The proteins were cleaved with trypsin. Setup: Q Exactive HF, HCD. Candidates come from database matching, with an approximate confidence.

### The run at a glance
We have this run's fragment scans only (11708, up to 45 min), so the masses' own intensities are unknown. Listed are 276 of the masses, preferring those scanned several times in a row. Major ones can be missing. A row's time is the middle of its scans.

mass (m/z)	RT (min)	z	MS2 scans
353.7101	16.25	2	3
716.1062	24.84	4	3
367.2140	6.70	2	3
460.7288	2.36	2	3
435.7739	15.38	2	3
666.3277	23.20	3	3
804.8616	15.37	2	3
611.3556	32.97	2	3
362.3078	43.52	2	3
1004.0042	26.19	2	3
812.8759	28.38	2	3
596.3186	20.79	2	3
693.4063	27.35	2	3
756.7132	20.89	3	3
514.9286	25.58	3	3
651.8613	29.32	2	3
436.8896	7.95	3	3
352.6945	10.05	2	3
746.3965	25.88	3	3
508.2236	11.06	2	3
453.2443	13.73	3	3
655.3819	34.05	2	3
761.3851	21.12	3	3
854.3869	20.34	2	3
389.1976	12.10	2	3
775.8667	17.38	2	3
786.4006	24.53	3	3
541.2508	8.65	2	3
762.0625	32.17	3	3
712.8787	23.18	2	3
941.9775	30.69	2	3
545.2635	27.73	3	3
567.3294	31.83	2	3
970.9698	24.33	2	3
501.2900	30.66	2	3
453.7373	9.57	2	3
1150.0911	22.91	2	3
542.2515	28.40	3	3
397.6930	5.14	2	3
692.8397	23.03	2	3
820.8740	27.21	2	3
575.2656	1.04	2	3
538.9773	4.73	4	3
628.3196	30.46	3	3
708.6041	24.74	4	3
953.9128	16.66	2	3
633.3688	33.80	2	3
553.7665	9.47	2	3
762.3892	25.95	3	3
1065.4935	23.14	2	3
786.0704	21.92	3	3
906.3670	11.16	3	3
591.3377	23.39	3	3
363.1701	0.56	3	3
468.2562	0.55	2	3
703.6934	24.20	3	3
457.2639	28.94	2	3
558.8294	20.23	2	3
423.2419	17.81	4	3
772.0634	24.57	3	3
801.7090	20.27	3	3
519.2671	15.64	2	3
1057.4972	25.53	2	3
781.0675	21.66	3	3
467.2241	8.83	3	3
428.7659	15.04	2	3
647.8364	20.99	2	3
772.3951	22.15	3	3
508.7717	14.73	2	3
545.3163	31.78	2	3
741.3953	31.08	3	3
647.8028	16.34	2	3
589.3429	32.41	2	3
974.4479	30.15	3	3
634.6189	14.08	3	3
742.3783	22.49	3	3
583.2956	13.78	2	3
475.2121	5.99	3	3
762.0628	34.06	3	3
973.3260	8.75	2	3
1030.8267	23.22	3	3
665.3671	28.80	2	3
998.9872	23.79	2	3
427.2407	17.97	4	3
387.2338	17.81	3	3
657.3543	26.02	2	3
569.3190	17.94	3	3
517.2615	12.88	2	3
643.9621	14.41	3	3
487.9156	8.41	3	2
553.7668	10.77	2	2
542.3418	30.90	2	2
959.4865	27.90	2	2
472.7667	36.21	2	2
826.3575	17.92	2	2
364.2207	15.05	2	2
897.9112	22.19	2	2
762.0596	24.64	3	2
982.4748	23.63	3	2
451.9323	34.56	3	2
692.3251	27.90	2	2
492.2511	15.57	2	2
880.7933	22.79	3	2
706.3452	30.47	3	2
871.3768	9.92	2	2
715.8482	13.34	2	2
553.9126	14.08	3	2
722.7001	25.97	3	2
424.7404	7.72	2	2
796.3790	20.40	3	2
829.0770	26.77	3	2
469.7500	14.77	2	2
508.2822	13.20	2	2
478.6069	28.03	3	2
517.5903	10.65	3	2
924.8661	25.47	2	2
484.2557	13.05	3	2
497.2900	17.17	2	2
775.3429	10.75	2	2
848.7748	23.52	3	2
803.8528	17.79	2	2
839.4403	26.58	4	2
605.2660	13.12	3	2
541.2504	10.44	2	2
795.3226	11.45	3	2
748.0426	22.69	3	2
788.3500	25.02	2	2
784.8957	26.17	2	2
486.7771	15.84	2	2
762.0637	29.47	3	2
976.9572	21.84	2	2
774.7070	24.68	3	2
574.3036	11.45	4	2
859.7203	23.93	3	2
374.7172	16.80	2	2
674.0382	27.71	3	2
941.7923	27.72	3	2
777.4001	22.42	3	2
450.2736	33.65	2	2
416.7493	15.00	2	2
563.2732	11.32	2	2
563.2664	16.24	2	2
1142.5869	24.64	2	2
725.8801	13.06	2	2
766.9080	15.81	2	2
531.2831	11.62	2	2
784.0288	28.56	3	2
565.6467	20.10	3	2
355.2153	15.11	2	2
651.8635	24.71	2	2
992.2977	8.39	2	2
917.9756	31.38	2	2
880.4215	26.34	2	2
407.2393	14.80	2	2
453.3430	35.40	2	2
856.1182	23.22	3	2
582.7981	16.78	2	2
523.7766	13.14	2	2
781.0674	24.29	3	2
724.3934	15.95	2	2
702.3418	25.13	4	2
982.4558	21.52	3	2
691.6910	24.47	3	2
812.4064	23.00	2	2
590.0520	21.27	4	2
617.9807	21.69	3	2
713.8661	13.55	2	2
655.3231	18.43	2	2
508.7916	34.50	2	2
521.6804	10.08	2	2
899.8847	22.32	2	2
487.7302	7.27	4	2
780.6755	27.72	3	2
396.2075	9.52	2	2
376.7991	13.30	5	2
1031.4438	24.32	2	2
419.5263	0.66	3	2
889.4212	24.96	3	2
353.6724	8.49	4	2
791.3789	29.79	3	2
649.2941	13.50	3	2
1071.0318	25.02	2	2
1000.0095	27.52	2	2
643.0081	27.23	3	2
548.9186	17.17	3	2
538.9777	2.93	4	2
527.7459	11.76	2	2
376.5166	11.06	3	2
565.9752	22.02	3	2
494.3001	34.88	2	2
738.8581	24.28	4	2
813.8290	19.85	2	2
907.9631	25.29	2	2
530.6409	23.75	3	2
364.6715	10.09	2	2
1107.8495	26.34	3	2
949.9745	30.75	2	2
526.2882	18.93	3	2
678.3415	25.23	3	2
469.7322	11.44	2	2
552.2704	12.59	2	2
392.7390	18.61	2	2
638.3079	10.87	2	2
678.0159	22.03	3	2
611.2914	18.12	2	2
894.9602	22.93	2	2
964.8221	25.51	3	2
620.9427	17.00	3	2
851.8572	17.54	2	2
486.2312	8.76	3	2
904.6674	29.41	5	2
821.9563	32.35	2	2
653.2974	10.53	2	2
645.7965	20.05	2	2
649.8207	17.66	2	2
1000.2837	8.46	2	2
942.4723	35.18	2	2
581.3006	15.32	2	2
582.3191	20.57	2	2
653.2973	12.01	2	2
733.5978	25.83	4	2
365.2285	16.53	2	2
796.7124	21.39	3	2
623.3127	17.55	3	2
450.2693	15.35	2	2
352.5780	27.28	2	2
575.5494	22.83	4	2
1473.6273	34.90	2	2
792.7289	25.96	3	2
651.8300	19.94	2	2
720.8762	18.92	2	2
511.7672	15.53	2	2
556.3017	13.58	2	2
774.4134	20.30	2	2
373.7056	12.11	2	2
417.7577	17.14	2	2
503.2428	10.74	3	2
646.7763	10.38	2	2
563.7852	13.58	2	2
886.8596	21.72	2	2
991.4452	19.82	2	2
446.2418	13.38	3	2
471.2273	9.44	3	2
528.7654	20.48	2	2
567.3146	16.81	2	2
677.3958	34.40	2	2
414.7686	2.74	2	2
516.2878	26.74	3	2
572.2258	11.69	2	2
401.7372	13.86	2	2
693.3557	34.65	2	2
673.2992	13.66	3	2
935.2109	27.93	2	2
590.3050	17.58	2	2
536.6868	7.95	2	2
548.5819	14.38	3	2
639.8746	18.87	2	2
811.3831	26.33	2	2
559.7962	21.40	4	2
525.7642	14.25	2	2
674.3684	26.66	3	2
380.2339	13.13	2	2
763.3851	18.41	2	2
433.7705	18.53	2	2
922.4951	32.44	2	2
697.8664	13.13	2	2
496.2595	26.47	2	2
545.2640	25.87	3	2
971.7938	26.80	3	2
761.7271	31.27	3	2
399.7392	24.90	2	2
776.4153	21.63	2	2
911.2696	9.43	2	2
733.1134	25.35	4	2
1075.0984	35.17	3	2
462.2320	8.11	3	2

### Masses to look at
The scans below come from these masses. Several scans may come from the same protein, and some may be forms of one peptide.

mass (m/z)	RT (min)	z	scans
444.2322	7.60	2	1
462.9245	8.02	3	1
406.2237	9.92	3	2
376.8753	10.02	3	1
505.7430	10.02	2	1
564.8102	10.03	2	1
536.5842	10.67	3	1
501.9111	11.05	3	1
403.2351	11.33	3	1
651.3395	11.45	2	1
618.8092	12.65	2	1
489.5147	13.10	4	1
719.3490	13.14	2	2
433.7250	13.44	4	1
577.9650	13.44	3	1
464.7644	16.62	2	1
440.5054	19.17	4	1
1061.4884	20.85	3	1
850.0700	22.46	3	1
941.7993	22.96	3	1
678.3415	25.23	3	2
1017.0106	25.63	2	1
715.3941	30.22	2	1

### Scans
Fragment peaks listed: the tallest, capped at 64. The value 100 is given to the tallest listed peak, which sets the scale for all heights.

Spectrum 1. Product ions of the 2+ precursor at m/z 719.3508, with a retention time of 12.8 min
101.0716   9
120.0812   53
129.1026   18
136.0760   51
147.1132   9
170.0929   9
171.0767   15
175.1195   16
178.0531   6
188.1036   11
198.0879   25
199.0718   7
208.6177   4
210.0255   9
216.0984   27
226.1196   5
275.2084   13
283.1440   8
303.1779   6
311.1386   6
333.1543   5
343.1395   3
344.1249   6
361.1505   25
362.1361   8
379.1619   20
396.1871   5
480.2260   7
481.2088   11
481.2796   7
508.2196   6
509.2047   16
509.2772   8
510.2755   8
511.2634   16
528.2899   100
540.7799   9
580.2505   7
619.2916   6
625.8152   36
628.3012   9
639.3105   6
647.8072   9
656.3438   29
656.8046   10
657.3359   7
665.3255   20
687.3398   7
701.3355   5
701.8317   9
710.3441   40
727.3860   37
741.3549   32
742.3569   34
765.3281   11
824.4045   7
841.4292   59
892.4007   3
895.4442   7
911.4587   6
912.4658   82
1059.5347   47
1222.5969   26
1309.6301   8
Sequence: QSYFANAQPQQR, 0.90
Interpreted peaks:
a1+: 101.07
F immonium: 120.08
Y immonium: 136.08
y1+: 175.12
a2+: 188.10
b2-H2O+: 198.09
b2-NH3+: 199.07
b2+: 216.10
int(QP): 226.12
int(YF-CO): 283.14
y2+: 303.18
int(YF): 311.14
int(FAN): 333.15
b3-H2O+: 361.15
b3-NH3+: 362.14
b3+: 379.16
b4-H2O+: 508.22
b4-NH3+: 509.20
y4-H2O+: 510.28
y4-NH3+: 511.26
y4+: 528.29
y5+: 656.34
precursor-H2O++: 710.34
y6+: 727.39
b7-NH3+: 765.33
y7-NH3+: 824.40
y7+: 841.43
b8-H2O+: 892.40
y8-NH3+: 895.44
y8+: 912.47
y9+: 1059.53
y10+: 1222.60
y11+: 1309.63

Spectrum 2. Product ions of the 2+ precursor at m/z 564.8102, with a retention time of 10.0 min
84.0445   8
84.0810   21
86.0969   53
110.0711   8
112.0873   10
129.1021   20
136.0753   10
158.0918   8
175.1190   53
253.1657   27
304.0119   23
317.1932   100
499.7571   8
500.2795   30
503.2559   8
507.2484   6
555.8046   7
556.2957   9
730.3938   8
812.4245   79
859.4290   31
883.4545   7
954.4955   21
Sequence: IRENIADAAR, 0.99
Interpreted peaks:
E-H2O immonium: 84.04
L/I immonium: 86.10
R-NH3 immonium: 112.09
y1-NH3+: 158.09
y1+: 175.12
b2-NH3+: 253.17
y3+: 317.19
y9-NH3++: 499.76
y5+: 503.26
precursor-H2O++: 555.80
precursor-NH3++: 556.30
y7+: 730.39
b7+: 812.42
y8+: 859.43
b8+: 883.45
b9+: 954.50

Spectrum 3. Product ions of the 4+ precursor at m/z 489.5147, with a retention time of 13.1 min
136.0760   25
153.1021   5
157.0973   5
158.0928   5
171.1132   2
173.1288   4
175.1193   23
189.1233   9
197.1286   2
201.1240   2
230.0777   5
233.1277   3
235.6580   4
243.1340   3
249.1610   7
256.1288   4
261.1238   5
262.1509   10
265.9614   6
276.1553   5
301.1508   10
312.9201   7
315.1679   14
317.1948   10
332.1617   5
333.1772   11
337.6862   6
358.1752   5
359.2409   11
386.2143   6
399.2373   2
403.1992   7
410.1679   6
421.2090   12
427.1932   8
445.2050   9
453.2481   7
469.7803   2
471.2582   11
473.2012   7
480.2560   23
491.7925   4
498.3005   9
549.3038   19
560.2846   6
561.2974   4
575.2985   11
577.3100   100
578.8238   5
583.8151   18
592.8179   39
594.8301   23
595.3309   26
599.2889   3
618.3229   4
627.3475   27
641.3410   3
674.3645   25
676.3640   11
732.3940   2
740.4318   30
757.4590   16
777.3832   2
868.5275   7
Sequence: LREVELKNDSPPPYAAR, 0.99
Interpreted peaks:
Y immonium: 136.08
y1-NH3+: 158.09
y1+: 175.12
int(ND): 230.08
int(PY-CO): 233.13
int(EL): 243.13
int(PY): 261.12
y3+: 317.19
int(PYA): 332.16
y6++: 337.69
int(KND): 358.18
y7++: 386.21
b3+: 399.24
int(PYAA): 403.20
y8-NH3++: 421.21
int(KNDS): 445.21
int(LKND): 471.26
y4+: 480.26
b8++: 491.79
b4+: 498.30
b9++: 549.30
y5-NH3+: 560.28
y5+: 577.31
b10-H2O++: 583.82
b10++: 592.82
b5+: 627.35
b11++: 641.34
y6+: 674.36
b6+: 740.43
b7+: 868.53

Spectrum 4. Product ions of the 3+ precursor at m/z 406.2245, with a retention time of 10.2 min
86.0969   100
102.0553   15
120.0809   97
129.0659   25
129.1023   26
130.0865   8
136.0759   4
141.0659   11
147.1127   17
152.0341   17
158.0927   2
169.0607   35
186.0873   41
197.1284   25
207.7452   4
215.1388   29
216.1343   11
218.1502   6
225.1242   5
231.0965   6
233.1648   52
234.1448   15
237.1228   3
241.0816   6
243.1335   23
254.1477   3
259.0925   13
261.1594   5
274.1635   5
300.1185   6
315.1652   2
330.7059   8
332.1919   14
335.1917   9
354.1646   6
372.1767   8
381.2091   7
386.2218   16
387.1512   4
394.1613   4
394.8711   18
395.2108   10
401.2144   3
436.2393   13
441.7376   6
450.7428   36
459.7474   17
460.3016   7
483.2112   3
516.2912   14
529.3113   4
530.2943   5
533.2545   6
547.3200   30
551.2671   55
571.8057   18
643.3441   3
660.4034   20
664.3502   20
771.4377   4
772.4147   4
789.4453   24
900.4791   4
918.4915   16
Sequence: GQIEELSKNAK, 0.99
Interpreted peaks:
L/I immonium: 86.10
E immonium: 102.06
y1-H2O+: 129.10
y1-NH3+: 130.09
y1+: 147.11
a2+: 158.09
b2-NH3+: 169.06
b2+: 186.09
int(IE-CO): 215.14
int(SK): 216.13
y2+: 218.15
int(IE-H2O): 225.12
int(EE-CO): 231.10
int(EE-H2O): 241.08
int(IE): 243.13
int(EE): 259.09
y5++: 274.16
y3-NH3+: 315.17
y6++: 330.71
y3+: 332.19
int(IEE-H2O): 354.16
int(IEE): 372.18
y7-H2O++: 386.22
int(SKNA): 401.21
y8-H2O++: 450.74
y8++: 459.75
y9++: 516.29
y5-H2O+: 529.31
y5-NH3+: 530.29
y5+: 547.32
y10-NH3++: 571.81
y6+: 660.40
y7-H2O+: 771.44
y7-NH3+: 772.41
y7+: 789.45
y8-H2O+: 900.48
y8+: 918.49

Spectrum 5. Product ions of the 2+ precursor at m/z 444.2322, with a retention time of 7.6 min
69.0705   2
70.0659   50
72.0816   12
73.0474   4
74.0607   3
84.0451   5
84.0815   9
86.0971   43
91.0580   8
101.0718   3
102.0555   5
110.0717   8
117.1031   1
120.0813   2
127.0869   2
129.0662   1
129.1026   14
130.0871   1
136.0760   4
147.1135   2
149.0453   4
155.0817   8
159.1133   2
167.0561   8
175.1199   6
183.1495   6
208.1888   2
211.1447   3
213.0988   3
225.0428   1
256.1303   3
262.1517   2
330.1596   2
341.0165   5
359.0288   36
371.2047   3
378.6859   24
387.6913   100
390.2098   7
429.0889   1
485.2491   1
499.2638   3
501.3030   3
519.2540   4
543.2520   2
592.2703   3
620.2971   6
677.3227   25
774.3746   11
Sequence: IPGTEQSR, 0.99
Interpreted peaks:
P immonium: 70.07
T immonium: 74.06
E-H2O immonium: 84.05
L/I immonium: 86.10
Q immonium: 101.07
E immonium: 102.06
int(PG-CO): 127.09
int(PG): 155.08
y1+: 175.12
a2+: 183.15
b2+: 211.14
int(PGT): 256.13
y2+: 262.15
y6-H2O++: 330.16
y7-H2O++: 378.69
y7++: 387.69
y3+: 390.21
y4+: 519.25
y5+: 620.30
y6+: 677.32
y7+: 774.37

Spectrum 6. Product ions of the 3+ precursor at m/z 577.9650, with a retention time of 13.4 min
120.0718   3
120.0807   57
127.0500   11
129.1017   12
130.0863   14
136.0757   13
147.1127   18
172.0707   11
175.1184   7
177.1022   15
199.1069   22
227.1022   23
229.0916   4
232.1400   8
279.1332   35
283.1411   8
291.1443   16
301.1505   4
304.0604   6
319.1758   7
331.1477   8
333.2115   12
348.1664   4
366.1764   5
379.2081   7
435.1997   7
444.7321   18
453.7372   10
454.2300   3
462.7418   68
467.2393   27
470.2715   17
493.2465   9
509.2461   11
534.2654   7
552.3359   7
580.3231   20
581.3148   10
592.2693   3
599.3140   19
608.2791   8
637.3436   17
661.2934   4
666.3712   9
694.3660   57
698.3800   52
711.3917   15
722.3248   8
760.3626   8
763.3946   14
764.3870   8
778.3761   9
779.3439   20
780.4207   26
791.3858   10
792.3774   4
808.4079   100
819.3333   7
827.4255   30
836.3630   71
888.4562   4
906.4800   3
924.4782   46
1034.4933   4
Sequence: RFYLGGNPEVEHSVK, 0.99
Interpreted peaks:
F immonium: 120.08
y1-H2O+: 129.10
y1-NH3+: 130.09
Y immonium: 136.08
y1+: 147.11
int(GN): 172.07
int(PE-CO): 199.11
int(PE): 227.10
int(GGN): 229.09
b5++: 319.18
y3+: 333.21
int(VEH-H2O): 348.17
int(VEH): 366.18
y8-H2O++: 453.74
y8-NH3++: 454.23
y8++: 462.74
b3+: 467.24
y4+: 470.27
b9-NH3++: 509.25
b4+: 580.32
int(PEVEH): 592.27
y5+: 599.31
b5+: 637.34
a6+: 666.37
b6+: 694.37
y6+: 698.38
b7-NH3+: 791.39
b7+: 808.41
y7+: 827.43
y8+: 924.48

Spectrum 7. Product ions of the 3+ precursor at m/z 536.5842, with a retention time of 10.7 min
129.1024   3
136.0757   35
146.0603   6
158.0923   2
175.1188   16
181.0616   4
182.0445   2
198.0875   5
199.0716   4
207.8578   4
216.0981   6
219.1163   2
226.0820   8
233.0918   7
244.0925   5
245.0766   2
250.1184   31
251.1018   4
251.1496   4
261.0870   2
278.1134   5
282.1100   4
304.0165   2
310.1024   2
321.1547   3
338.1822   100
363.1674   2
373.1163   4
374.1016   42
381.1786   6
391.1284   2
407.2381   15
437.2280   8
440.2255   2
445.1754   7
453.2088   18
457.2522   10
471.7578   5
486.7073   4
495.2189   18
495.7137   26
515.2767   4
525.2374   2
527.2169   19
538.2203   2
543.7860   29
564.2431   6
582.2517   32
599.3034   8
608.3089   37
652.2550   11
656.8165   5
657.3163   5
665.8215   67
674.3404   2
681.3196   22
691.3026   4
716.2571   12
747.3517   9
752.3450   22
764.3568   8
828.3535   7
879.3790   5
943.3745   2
Sequence: NYDEGSETRVPGQR, 0.99
Interpreted peaks:
Y immonium: 136.08
y1-NH3+: 158.09
y1+: 175.12
a2+: 250.12
b2-NH3+: 261.09
b2+: 278.11
y7++: 407.24
y4-NH3+: 440.23
y4+: 457.25
y8++: 471.76
y9++: 515.28
y10++: 543.79
y11-H2O++: 599.30
y11++: 608.31
y12-H2O++: 656.82
y12-H2O++ iso1: 657.32
y12++: 665.82
y13++: 747.35

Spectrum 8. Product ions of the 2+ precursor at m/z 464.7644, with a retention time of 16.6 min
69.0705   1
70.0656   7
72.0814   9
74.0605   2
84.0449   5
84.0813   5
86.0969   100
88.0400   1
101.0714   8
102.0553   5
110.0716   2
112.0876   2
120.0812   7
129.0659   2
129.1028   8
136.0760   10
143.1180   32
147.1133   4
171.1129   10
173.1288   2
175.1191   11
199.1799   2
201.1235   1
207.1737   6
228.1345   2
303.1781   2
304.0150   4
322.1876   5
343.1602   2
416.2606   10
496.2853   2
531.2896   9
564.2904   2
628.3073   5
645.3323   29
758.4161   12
Sequence: IGINDQLR, 0.85
Interpreted peaks:
Q-NH3 immonium: 84.04
L/I immonium: 86.10
D immonium: 88.04
Q immonium: 101.07
R-NH3 immonium: 112.09
a2+: 143.12
b2+: 171.11
y1+: 175.12
int(IN): 228.13
int(IND): 343.16
y3+: 416.26
y4+: 531.29
y5-NH3+: 628.31
y5+: 645.33
y6+: 758.42

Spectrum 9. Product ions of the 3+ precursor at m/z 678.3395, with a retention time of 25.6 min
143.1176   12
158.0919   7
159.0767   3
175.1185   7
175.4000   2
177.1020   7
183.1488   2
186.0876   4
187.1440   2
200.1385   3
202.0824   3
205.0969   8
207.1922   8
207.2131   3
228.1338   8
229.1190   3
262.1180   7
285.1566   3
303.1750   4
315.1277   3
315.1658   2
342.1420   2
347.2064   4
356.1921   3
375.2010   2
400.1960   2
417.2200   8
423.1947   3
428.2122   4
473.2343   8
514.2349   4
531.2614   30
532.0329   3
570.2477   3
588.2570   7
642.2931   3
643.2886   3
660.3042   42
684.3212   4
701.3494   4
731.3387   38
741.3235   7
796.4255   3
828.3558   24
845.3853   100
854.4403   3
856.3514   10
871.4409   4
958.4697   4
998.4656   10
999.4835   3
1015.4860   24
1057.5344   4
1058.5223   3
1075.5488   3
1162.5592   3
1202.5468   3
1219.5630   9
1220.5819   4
Sequence: ASSNLDLLGFGINAENNQR, 0.99
Interpreted peaks:
y1-NH3+: 158.09
b2+: 159.08
y1+: 175.12
int(GF-CO): 177.10
int(NA): 186.09
int(NL-CO): 200.14
int(SN): 202.08
int(GF): 205.10
int(NL): 228.13
int(LD): 229.12
int(GFG): 262.12
int(GIN): 285.16
y2+: 303.18
int(NAE): 315.13
int(SNL): 315.17
b4-H2O+: 342.14
int(GINA): 356.19
int(LGFG): 375.20
y3-NH3+: 400.20
y3+: 417.22
y7++: 423.19
int(INAE): 428.21
b5+: 473.23
y4-NH3+: 514.23
y4+: 531.26
b6-H2O+: 570.25
b6+: 588.26
y5-H2O+: 642.29
y5-NH3+: 643.29
y5+: 660.30
b7-NH3+: 684.32
b7+: 701.35
y6+: 731.34
b8-H2O+: 796.43
y7-NH3+: 828.36
y7+: 845.39
b9+: 871.44
y8+: 958.47
y9-NH3+: 998.47
y9+: 1015.49
b11-H2O+: 1057.53
b11-NH3+: 1058.52
b11+: 1075.55
y10+: 1162.56
y11-NH3+: 1202.55
y11+: 1219.56

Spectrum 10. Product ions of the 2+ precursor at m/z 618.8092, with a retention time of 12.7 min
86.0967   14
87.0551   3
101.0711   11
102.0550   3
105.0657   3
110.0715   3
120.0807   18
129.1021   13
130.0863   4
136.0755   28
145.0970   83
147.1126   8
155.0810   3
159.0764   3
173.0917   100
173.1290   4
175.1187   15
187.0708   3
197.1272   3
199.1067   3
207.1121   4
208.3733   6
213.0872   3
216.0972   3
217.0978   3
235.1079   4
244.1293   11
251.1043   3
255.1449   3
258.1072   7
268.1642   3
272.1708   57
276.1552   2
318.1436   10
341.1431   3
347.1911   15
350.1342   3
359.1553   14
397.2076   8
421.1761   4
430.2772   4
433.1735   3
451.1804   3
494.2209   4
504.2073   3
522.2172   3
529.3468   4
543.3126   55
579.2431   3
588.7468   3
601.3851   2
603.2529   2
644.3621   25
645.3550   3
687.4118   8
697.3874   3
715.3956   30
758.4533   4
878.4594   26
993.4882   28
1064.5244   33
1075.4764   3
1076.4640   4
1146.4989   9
Sequence: TAADYATPVAEK, 0.99
Interpreted peaks:
E immonium: 102.06
y1-H2O+: 129.10
y1-NH3+: 130.09
Y immonium: 136.08
a2+: 145.10
y1+: 147.11
b2-H2O+: 155.08
int(AD-CO): 159.08
b2+: 173.09
int(AD): 187.07
int(PV): 197.13
int(TP): 199.11
int(YA-CO): 207.11
int(YA): 235.11
b3+: 244.13
int(AAD): 258.11
int(PVA): 268.16
y2+: 276.16
b4-H2O+: 341.14
y3+: 347.19
int(ADY): 350.13
b4+: 359.16
int(PVAE): 397.21
int(DYAT): 451.18
a5+: 494.22
b5-H2O+: 504.21
b5+: 522.22
y5+: 543.31
y6+: 644.36
y7-H2O+: 697.39
y7+: 715.40
y8+: 878.46
y9+: 993.49
y10+: 1064.52

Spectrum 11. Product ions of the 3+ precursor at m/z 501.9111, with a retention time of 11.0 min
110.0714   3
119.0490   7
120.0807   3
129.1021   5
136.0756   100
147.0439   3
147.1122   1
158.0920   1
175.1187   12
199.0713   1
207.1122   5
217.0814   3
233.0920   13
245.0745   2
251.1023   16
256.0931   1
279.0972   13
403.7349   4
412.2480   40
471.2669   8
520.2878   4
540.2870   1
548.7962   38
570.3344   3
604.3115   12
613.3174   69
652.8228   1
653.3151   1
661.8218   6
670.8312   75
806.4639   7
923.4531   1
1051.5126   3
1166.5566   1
Sequence: YDEGSEPRVPAQR, 0.99
Interpreted peaks:
Y immonium: 136.08
y1-NH3+: 158.09
y1+: 175.12
int(SE-H2O): 199.07
int(SE): 217.08
int(DE): 245.07
a2+: 251.10
b2+: 279.10
y7-NH3++: 403.73
y7++: 412.25
y4+: 471.27
y9++: 520.29
y10-NH3++: 540.29
y10++: 548.80
y5+: 570.33
y11-H2O++: 604.31
y11++: 613.32
y12-H2O++: 661.82
y12++: 670.83
y7-NH3+: 806.46

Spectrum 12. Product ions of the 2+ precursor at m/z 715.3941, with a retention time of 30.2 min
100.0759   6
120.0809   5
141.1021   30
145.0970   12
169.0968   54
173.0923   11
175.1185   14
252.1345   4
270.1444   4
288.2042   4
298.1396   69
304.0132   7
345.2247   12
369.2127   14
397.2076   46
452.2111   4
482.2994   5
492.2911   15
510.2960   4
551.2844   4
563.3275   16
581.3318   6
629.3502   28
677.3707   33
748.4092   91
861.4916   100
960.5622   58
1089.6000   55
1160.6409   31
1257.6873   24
Sequence: ATPAEVLANAFGLR, 0.99
Interpreted peaks:
F immonium: 120.08
int(PA-CO): 141.10
a2+: 145.10
int(PA): 169.10
b2+: 173.09
y1+: 175.12
b3-H2O+: 252.13
b3+: 270.14
y2+: 288.20
int(PAE): 298.14
y3+: 345.22
int(PAEV): 397.21
b5-H2O+: 452.21
y4+: 492.29
b6-H2O+: 551.28
y5+: 563.33
int(PAEVLA): 581.33
y12++: 629.35
y6+: 677.37
y7+: 748.41
y8+: 861.49
y9+: 960.56
y10+: 1089.60
y11+: 1160.64
y12+: 1257.69

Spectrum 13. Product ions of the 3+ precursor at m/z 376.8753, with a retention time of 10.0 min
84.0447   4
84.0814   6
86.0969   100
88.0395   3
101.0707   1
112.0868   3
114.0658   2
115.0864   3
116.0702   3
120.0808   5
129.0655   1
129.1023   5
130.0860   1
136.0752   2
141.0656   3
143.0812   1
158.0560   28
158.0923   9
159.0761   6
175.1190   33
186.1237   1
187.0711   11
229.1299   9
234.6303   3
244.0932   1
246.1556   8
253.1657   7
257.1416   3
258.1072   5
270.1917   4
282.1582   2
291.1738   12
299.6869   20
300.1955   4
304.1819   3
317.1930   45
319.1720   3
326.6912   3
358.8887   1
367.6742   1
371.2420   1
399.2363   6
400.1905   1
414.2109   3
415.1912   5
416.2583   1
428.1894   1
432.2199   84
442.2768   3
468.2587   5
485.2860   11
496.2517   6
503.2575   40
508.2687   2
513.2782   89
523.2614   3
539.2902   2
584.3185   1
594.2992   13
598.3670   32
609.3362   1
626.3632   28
The same neutral mass as scan 2, at another charge and at about the same time. Recurring here: that scan's y1+, y3+ and y5+.
Sequence: IRENIADAAR, 0.99
Interpreted peaks:
E-H2O immonium: 84.04
L/I immonium: 86.10
D immonium: 88.04
R-NH3 immonium: 112.09
int(AA-CO): 115.09
int(AA): 143.08
y1-NH3+: 158.09
int(AD-CO): 159.08
y1+: 175.12
int(AD): 187.07
y2-NH3+: 229.13
int(EN): 244.09
y2+: 246.16
b2-NH3+: 253.17
b4++: 257.14
int(ADA): 258.11
b2+: 270.19
y3+: 317.19
a3+: 371.24
b3+: 399.24
y4-H2O+: 414.21
y4-NH3+: 415.19
y4+: 432.22
a4+: 485.29
b4-NH3+: 496.25
y5+: 503.26
y9++: 508.27
b4+: 513.28
a5+: 598.37
b5-NH3+: 609.34
b5+: 626.36

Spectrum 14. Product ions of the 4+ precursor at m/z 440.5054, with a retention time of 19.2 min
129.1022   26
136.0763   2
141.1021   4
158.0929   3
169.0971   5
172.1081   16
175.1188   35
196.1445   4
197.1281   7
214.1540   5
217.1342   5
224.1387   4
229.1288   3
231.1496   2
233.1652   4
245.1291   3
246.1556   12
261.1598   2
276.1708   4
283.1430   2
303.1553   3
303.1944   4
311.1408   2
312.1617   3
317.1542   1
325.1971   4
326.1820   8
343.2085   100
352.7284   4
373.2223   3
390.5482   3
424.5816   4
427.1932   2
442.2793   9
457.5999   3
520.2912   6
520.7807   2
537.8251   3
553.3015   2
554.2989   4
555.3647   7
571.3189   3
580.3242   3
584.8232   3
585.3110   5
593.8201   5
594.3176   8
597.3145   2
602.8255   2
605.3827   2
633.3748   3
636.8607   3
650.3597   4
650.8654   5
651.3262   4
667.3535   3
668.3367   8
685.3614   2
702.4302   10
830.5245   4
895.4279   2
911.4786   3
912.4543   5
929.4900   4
Sequence: QLKSNNPFKFLVPAR, 0.99
Interpreted peaks:
int(PA-CO): 141.10
y1-NH3+: 158.09
int(PA): 169.10
y3++: 172.11
y1+: 175.12
int(VP): 197.13
a2+: 214.15
int(PF-CO): 217.13
b2-H2O+: 224.14
y2-NH3+: 229.13
int(FL-CO): 233.17
int(PF): 245.13
y2+: 246.16
int(FL): 261.16
int(FK): 276.17
y3-H2O+: 325.20
y3-NH3+: 326.18
y3+: 343.21
int(PFK): 373.22
y4+: 442.28
b9-H2O++: 520.29
b9-NH3++: 520.78
y9++: 537.83
b5-NH3+: 554.30
y5+: 555.36
b5+: 571.32
b10-H2O++: 593.82
b10-NH3++: 594.32
b10++: 602.83
int(PFKFL): 633.37
b11-H2O++: 650.36
b11-H2O++ iso1: 650.87
b6-H2O+: 667.35
b6-NH3+: 668.34
b6+: 685.36
y6+: 702.43
y7+: 830.52
b8-H2O+: 911.48
b8-NH3+: 912.45
b8+: 929.49

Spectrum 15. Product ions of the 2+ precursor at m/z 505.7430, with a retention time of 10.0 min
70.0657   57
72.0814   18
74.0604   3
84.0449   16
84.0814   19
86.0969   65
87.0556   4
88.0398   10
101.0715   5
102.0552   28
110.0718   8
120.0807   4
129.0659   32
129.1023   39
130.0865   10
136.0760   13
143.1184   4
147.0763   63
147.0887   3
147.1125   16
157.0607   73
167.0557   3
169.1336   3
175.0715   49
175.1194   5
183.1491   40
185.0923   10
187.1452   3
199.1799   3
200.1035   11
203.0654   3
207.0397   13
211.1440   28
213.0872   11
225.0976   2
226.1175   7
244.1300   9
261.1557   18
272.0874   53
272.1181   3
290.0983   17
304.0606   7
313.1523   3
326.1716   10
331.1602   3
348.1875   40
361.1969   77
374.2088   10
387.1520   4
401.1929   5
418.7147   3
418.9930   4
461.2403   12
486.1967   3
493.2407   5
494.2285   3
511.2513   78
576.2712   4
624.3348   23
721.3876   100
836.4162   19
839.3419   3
Sequence: SSDPIYSNK, 0.99
Interpreted peaks:
P immonium: 70.07
K-NH3 immonium: 84.08
L/I immonium: 86.10
N immonium: 87.06
D immonium: 88.04
y1-H2O+: 129.10
y1-NH3+: 130.09
Y immonium: 136.08
a2+: 147.08
y1+: 147.11
b2-H2O+: 157.06
b2+: 175.07
int(PI-CO): 183.15
int(DP-CO): 185.09
int(SD): 203.07
int(PI): 211.14
int(DP): 213.09
y2-NH3+: 244.13
y2+: 261.16
b3-H2O+: 272.09
b3+: 290.10
int(DPI): 326.17
y3-NH3+: 331.16
y3+: 348.19
y6++: 361.20
int(PIY): 374.21
b4+: 387.15
y7++: 418.71
int(PIYS): 461.24
y4-H2O+: 493.24
y4-NH3+: 494.23
y4+: 511.25
y5+: 624.33
y6+: 721.39
y7+: 836.42

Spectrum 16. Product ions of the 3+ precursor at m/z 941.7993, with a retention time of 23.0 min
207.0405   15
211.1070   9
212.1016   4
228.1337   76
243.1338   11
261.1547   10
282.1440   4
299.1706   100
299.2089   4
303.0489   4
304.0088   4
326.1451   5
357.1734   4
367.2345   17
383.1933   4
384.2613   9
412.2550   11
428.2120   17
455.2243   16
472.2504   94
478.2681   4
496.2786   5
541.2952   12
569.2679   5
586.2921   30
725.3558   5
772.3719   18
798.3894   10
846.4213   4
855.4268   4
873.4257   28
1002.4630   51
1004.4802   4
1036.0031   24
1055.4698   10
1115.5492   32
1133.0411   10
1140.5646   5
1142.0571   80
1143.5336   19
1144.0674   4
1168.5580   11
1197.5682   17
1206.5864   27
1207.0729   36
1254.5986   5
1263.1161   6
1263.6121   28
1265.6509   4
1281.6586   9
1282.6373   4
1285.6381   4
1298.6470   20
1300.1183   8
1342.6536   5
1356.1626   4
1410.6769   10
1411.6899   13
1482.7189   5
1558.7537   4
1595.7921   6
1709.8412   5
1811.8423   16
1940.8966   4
Sequence: LNALEPDNRIESEGGLIETWNPNNK, 0.99
Interpreted peaks:
b2-NH3+: 211.11
int(NP): 212.10
b2+: 228.13
int(LE): 243.13
y2+: 261.15
b3-NH3+: 282.14
b3+: 299.17
int(NPN): 326.15
int(EGGL): 357.17
a4+: 384.26
b4+: 412.26
y7-H2O++: 428.21
y4-NH3+: 455.22
y4+: 472.25
b5+: 541.30
y5-NH3+: 569.27
y5+: 586.29
int(PDNRIE): 725.36
y6+: 772.37
b15++: 798.39
b16-NH3++: 846.42
y7-H2O+: 855.43
y7+: 873.43
y8+: 1002.46
y18++: 1036.00
y9+: 1115.55
y20-H2O++: 1133.04
y20++: 1142.06
y21-H2O++: 1197.57
y21++: 1206.59
y22-NH3++: 1254.60
y22++: 1263.12
b11+: 1265.65
y11+: 1285.64
y23++: 1298.65
y12+: 1342.65
y14+: 1558.75
b15+: 1595.79

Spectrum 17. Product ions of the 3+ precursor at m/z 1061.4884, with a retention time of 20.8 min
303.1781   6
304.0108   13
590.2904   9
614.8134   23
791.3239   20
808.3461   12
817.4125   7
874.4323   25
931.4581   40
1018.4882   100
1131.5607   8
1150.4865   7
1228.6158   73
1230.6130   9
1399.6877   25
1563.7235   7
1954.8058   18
Sequence: KTDEYGNPMNQVDQYGNPISGGGGLTGEAGR, 0.90
Interpreted peaks:
y3+: 303.18
y6+: 590.29
y14++: 614.81
b7-NH3+: 791.32
b7+: 808.35
y9+: 817.41
y10+: 874.43
y11+: 931.46
y12+: 1018.49
y13+: 1131.56
b10+: 1150.49
y14+: 1228.62
y16+: 1399.69
b17+: 1954.81

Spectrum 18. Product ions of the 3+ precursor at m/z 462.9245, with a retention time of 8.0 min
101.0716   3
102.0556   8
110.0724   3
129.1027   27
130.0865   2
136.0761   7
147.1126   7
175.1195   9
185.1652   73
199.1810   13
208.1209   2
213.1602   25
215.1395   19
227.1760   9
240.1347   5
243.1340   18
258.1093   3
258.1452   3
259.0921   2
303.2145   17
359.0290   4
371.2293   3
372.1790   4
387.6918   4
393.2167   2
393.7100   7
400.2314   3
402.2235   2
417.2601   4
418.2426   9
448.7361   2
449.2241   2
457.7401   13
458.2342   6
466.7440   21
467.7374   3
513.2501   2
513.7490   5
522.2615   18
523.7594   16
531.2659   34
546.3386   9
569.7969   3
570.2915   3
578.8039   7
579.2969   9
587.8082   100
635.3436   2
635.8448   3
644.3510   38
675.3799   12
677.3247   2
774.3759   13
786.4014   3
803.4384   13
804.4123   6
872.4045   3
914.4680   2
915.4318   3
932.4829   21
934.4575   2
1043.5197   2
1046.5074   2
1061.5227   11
Sequence: VLLEEQEKDRK, 0.99
Interpreted peaks:
Q immonium: 101.07
E immonium: 102.06
y1-H2O+: 129.10
y1-NH3+: 130.09
y1+: 147.11
a2+: 185.17
int(LL-CO): 199.18
b2+: 213.16
int(LE-CO): 215.14
int(LL): 227.18
int(EK-H2O): 240.13
int(LE): 243.13
int(EQ): 258.11
int(EK): 258.15
int(EE): 259.09
y2+: 303.21
int(LEE): 372.18
y6-H2O++: 393.22
y6-NH3++: 393.71
y3-H2O+: 400.23
y6++: 402.22
y3+: 418.24
y7-H2O++: 457.74
y7-NH3++: 458.23
y7++: 466.74
y8-H2O++: 522.26
y8++: 531.27
y4+: 546.34
y9-H2O++: 578.80
y9-NH3++: 579.30
y9++: 587.81
y10-H2O++: 635.34
y10++: 644.35
y5+: 675.38
y6+: 803.44
y7-H2O+: 914.47
y7+: 932.48
y8-H2O+: 1043.52
y8+: 1061.52

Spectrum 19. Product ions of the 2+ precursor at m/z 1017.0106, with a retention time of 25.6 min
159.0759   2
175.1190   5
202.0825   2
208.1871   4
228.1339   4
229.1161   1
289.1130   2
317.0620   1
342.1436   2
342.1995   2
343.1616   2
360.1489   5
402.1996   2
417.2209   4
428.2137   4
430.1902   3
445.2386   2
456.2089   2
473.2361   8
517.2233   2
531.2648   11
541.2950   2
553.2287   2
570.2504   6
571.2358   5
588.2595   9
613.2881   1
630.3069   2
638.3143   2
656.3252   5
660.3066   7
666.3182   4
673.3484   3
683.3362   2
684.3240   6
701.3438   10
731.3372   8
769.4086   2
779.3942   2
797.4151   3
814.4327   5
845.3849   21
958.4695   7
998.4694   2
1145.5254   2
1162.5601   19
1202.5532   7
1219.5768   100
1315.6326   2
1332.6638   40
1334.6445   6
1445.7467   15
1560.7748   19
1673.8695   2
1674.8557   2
The same neutral mass as scan 9, at another charge and at about the same time. Recurring here: that scan's y3+, y4+, y5+, y6+, y7+, y8+, y10+ and y11+.
Sequence: ASSNLDLLGFGINAENNQR, 0.99
Interpreted peaks:
b2+: 159.08
y1+: 175.12
int(SN): 202.08
int(NL): 228.13
int(LD): 229.12
int(SSN): 289.11
b4-H2O+: 342.14
int(LDL): 342.20
int(NLD): 343.16
b4+: 360.15
int(SSNL): 402.20
y3+: 417.22
int(INAE): 428.21
int(SNLD): 430.19
a5+: 445.24
b5-NH3+: 456.21
b5+: 473.24
y4+: 531.26
b6-H2O+: 570.25
b6-NH3+: 571.24
b6+: 588.26
y5+: 660.31
a7+: 673.35
b7-H2O+: 683.34
b7-NH3+: 684.32
b7+: 701.34
y6+: 731.34
b8-NH3+: 797.42
b8+: 814.43
y7+: 845.38
y8+: 958.47
y9-NH3+: 998.47
y10-NH3+: 1145.53
y10+: 1162.56
y11-NH3+: 1202.55
y11+: 1219.58
y12-NH3+: 1315.63
y12+: 1332.66
y13+: 1445.75
y14+: 1560.77
y15+: 1673.87

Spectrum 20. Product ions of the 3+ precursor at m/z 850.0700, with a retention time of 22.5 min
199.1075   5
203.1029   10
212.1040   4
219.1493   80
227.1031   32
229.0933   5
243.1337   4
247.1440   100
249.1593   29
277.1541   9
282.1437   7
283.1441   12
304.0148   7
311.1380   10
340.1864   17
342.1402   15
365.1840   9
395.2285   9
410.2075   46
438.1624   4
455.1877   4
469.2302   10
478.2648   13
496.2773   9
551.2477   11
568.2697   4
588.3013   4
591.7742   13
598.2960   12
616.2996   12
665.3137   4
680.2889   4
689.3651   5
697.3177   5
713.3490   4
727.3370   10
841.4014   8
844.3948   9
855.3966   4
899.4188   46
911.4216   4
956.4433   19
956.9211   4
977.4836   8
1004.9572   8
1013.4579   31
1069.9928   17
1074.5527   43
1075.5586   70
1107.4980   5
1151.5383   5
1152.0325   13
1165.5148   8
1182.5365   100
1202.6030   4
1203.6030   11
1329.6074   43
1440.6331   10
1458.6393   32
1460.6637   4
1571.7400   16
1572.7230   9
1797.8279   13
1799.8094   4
Sequence: VFYLGGNPEIEFPETQEKQHEG, 0.99
Interpreted peaks:
int(PE-CO): 199.11
int(NP): 212.10
a2+: 219.15
int(PE): 227.10
int(GGN): 229.09
int(EI): 243.13
b2+: 247.14
int(YL-CO): 249.16
int(YL): 277.15
int(FY-CO): 283.14
int(FY): 311.14
int(PEI): 340.19
y3+: 342.14
b3+: 410.21
int(PEIE): 469.23
y10++: 591.77
y5+: 598.30
int(PEIEF): 616.30
y11++: 665.31
int(PEIEFP): 713.35
y6+: 727.34
precursor-NH3+++: 844.39
y7+: 855.40
y15++: 899.42
y8+: 956.44
b9+: 977.48
y18-NH3++: 1004.96
y18++: 1013.46
y19++: 1069.99
y20++: 1151.54
y10-NH3+: 1165.51
y10+: 1182.54
y11+: 1329.61
y12-H2O+: 1440.63
y12+: 1458.64
y13+: 1571.74
y15+: 1797.83

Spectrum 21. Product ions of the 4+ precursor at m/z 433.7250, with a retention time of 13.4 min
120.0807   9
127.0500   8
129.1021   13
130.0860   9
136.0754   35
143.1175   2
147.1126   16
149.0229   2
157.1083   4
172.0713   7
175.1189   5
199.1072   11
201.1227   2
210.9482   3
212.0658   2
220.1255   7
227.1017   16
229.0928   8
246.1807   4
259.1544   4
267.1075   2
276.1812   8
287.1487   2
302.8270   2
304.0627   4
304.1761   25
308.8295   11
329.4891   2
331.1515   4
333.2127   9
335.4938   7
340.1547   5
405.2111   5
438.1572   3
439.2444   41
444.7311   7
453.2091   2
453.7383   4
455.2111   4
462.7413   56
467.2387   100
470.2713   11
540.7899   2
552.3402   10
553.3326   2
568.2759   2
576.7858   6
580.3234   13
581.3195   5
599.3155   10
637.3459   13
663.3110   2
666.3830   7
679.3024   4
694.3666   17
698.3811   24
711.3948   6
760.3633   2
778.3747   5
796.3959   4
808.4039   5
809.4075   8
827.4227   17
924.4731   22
Same neutral mass as scan 6, at another charge and at about the same time. Shared peaks include that scan's y1+, y3+, y4+, y5+, y6+, y7+, y8+ and y8++.
Sequence: RFYLGGNPEVEHSVK, 0.99
Interpreted peaks:
F immonium: 120.08
y1-H2O+: 129.10
y1-NH3+: 130.09
Y immonium: 136.08
y1+: 147.11
int(GN): 172.07
int(PE-CO): 199.11
int(PE): 227.10
int(GGN): 229.09
y2+: 246.18
int(EH): 267.11
a2+: 276.18
b2-NH3+: 287.15
b2+: 304.18
y8+++: 308.83
y3+: 333.21
y7-H2O++: 405.21
a3+: 439.24
int(VEHS): 453.21
y8-H2O++: 453.74
int(PEVE): 455.21
y8++: 462.74
b3+: 467.24
y4+: 470.27
y11-NH3++: 568.28
y11++: 576.79
b4+: 580.32
y5+: 599.32
b5+: 637.35
int(PEVEHS): 679.30
b6+: 694.37
y6+: 698.38
b7+: 808.40
y7-H2O+: 809.41
y7+: 827.42
y8+: 924.47

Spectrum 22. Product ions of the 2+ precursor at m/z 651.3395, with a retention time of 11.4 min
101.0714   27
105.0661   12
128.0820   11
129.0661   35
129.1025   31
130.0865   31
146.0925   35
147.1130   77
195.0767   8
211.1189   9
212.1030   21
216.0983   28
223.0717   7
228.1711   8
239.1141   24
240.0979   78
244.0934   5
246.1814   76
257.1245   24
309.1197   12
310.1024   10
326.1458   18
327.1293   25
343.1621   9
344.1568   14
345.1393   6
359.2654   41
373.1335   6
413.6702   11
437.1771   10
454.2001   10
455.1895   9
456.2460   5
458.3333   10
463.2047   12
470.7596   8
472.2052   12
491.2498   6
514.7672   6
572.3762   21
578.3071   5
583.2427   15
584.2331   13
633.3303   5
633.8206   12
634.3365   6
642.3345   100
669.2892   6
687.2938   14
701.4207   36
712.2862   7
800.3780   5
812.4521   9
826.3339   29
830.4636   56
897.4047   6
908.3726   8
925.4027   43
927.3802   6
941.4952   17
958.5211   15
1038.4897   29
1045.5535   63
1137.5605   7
Sequence: QQSQEENVIVK, 0.99
Interpreted peaks:
a1+: 101.07
y1-H2O+: 129.10
y1-NH3+: 130.09
y1+: 147.11
int(QS): 216.10
y2-H2O+: 228.17
b2-H2O+: 239.11
b2-NH3+: 240.10
int(EN): 244.09
y2+: 246.18
b2+: 257.12
b3-H2O+: 326.15
b3-NH3+: 327.13
int(ENV): 343.16
b3+: 344.16
int(SQE): 345.14
y3+: 359.27
int(EEN): 373.13
b4-H2O+: 454.20
b4-NH3+: 455.19
int(ENVI): 456.25
y4+: 458.33
y8-H2O++: 470.76
int(EENV): 472.21
y9-NH3++: 514.77
y5+: 572.38
y10-H2O++: 578.31
b5-H2O+: 583.24
b5-NH3+: 584.23
precursor-H2O++: 642.33
y6+: 701.42
b6-H2O+: 712.29
y7-H2O+: 812.45
b7-H2O+: 826.33
y7+: 830.46
b8-H2O+: 925.40
y8-NH3+: 941.50
y8+: 958.52
b9-H2O+: 1038.49
y9+: 1045.55
b10-H2O+: 1137.56

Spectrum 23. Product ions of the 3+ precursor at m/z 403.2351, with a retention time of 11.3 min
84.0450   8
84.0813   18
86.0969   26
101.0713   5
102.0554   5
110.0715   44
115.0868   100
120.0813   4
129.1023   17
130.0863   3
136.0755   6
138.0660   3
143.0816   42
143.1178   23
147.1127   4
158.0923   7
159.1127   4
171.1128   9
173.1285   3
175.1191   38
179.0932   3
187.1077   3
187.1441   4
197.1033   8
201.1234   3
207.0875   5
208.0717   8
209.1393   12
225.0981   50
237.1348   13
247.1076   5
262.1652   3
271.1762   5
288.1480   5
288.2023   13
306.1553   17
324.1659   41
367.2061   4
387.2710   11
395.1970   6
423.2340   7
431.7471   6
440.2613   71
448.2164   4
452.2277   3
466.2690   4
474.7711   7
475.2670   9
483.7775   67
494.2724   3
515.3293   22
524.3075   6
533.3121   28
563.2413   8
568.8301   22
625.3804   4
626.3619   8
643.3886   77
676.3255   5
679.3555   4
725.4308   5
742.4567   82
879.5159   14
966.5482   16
Sequence: AAVSHVQQVLR, 0.99
Interpreted peaks:
Q-NH3 immonium: 84.05
L/I immonium: 86.10
Q immonium: 101.07
H immonium: 110.07
a2+: 115.09
b2+: 143.08
int(AV-CO): 143.12
y1-NH3+: 158.09
int(VS-CO): 159.11
int(AV): 171.11
y1+: 175.12
int(VS): 187.11
int(SH-CO): 197.10
int(SH-H2O): 207.09
int(HV-CO): 209.14
int(SH): 225.10
int(HV): 237.13
y2-NH3+: 271.18
y2+: 288.20
int(VSH-H2O): 306.16
int(VSH): 324.17
y3+: 387.27
int(VSHV): 423.23
y7-NH3++: 431.75
y7++: 440.26
int(SHVQ): 452.23
y8-H2O++: 474.77
y8-NH3++: 475.27
y8++: 483.78
y4+: 515.33
y9-H2O++: 524.31
y9++: 533.31
y10++: 568.83
y5-NH3+: 626.36
y5+: 643.39
y6-NH3+: 725.43
y6+: 742.46
y7+: 879.52
y8+: 966.55

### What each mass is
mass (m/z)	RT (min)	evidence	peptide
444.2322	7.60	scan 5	IPGTEQSR
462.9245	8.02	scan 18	VLLEEQEKDRK
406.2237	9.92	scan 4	GQIEELSKNAK
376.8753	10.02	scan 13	IRENIADAAR
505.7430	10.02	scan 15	SSDPIYSNK
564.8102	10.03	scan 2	IRENIADAAR
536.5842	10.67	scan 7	NYDEGSETRVPGQR
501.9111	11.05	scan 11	YDEGSEPRVPAQR
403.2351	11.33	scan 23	AAVSHVQQVLR
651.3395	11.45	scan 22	QQSQEENVIVK
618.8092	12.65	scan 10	TAADYATPVAEK
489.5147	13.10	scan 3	LREVELKNDSPPPYAAR
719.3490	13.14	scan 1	QSYFANAQPQQR
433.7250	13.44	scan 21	RFYLGGNPEVEHSVK
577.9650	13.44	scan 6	RFYLGGNPEVEHSVK
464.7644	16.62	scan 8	IGINDQLR
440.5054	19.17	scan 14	QLKSNNPFKFLVPAR
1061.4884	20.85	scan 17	KTDEYGNPMNQVDQYGNPISGGGGLTGEAGR
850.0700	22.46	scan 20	VFYLGGNPEIEFPETQEKQHEG
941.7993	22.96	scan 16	LNALEPDNRIESEGGLIETWNPNNK
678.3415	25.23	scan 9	ASSNLDLLGFGINAENNQR
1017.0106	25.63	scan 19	ASSNLDLLGFGINAENNQR
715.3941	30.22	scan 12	ATPAEVLANAFGLR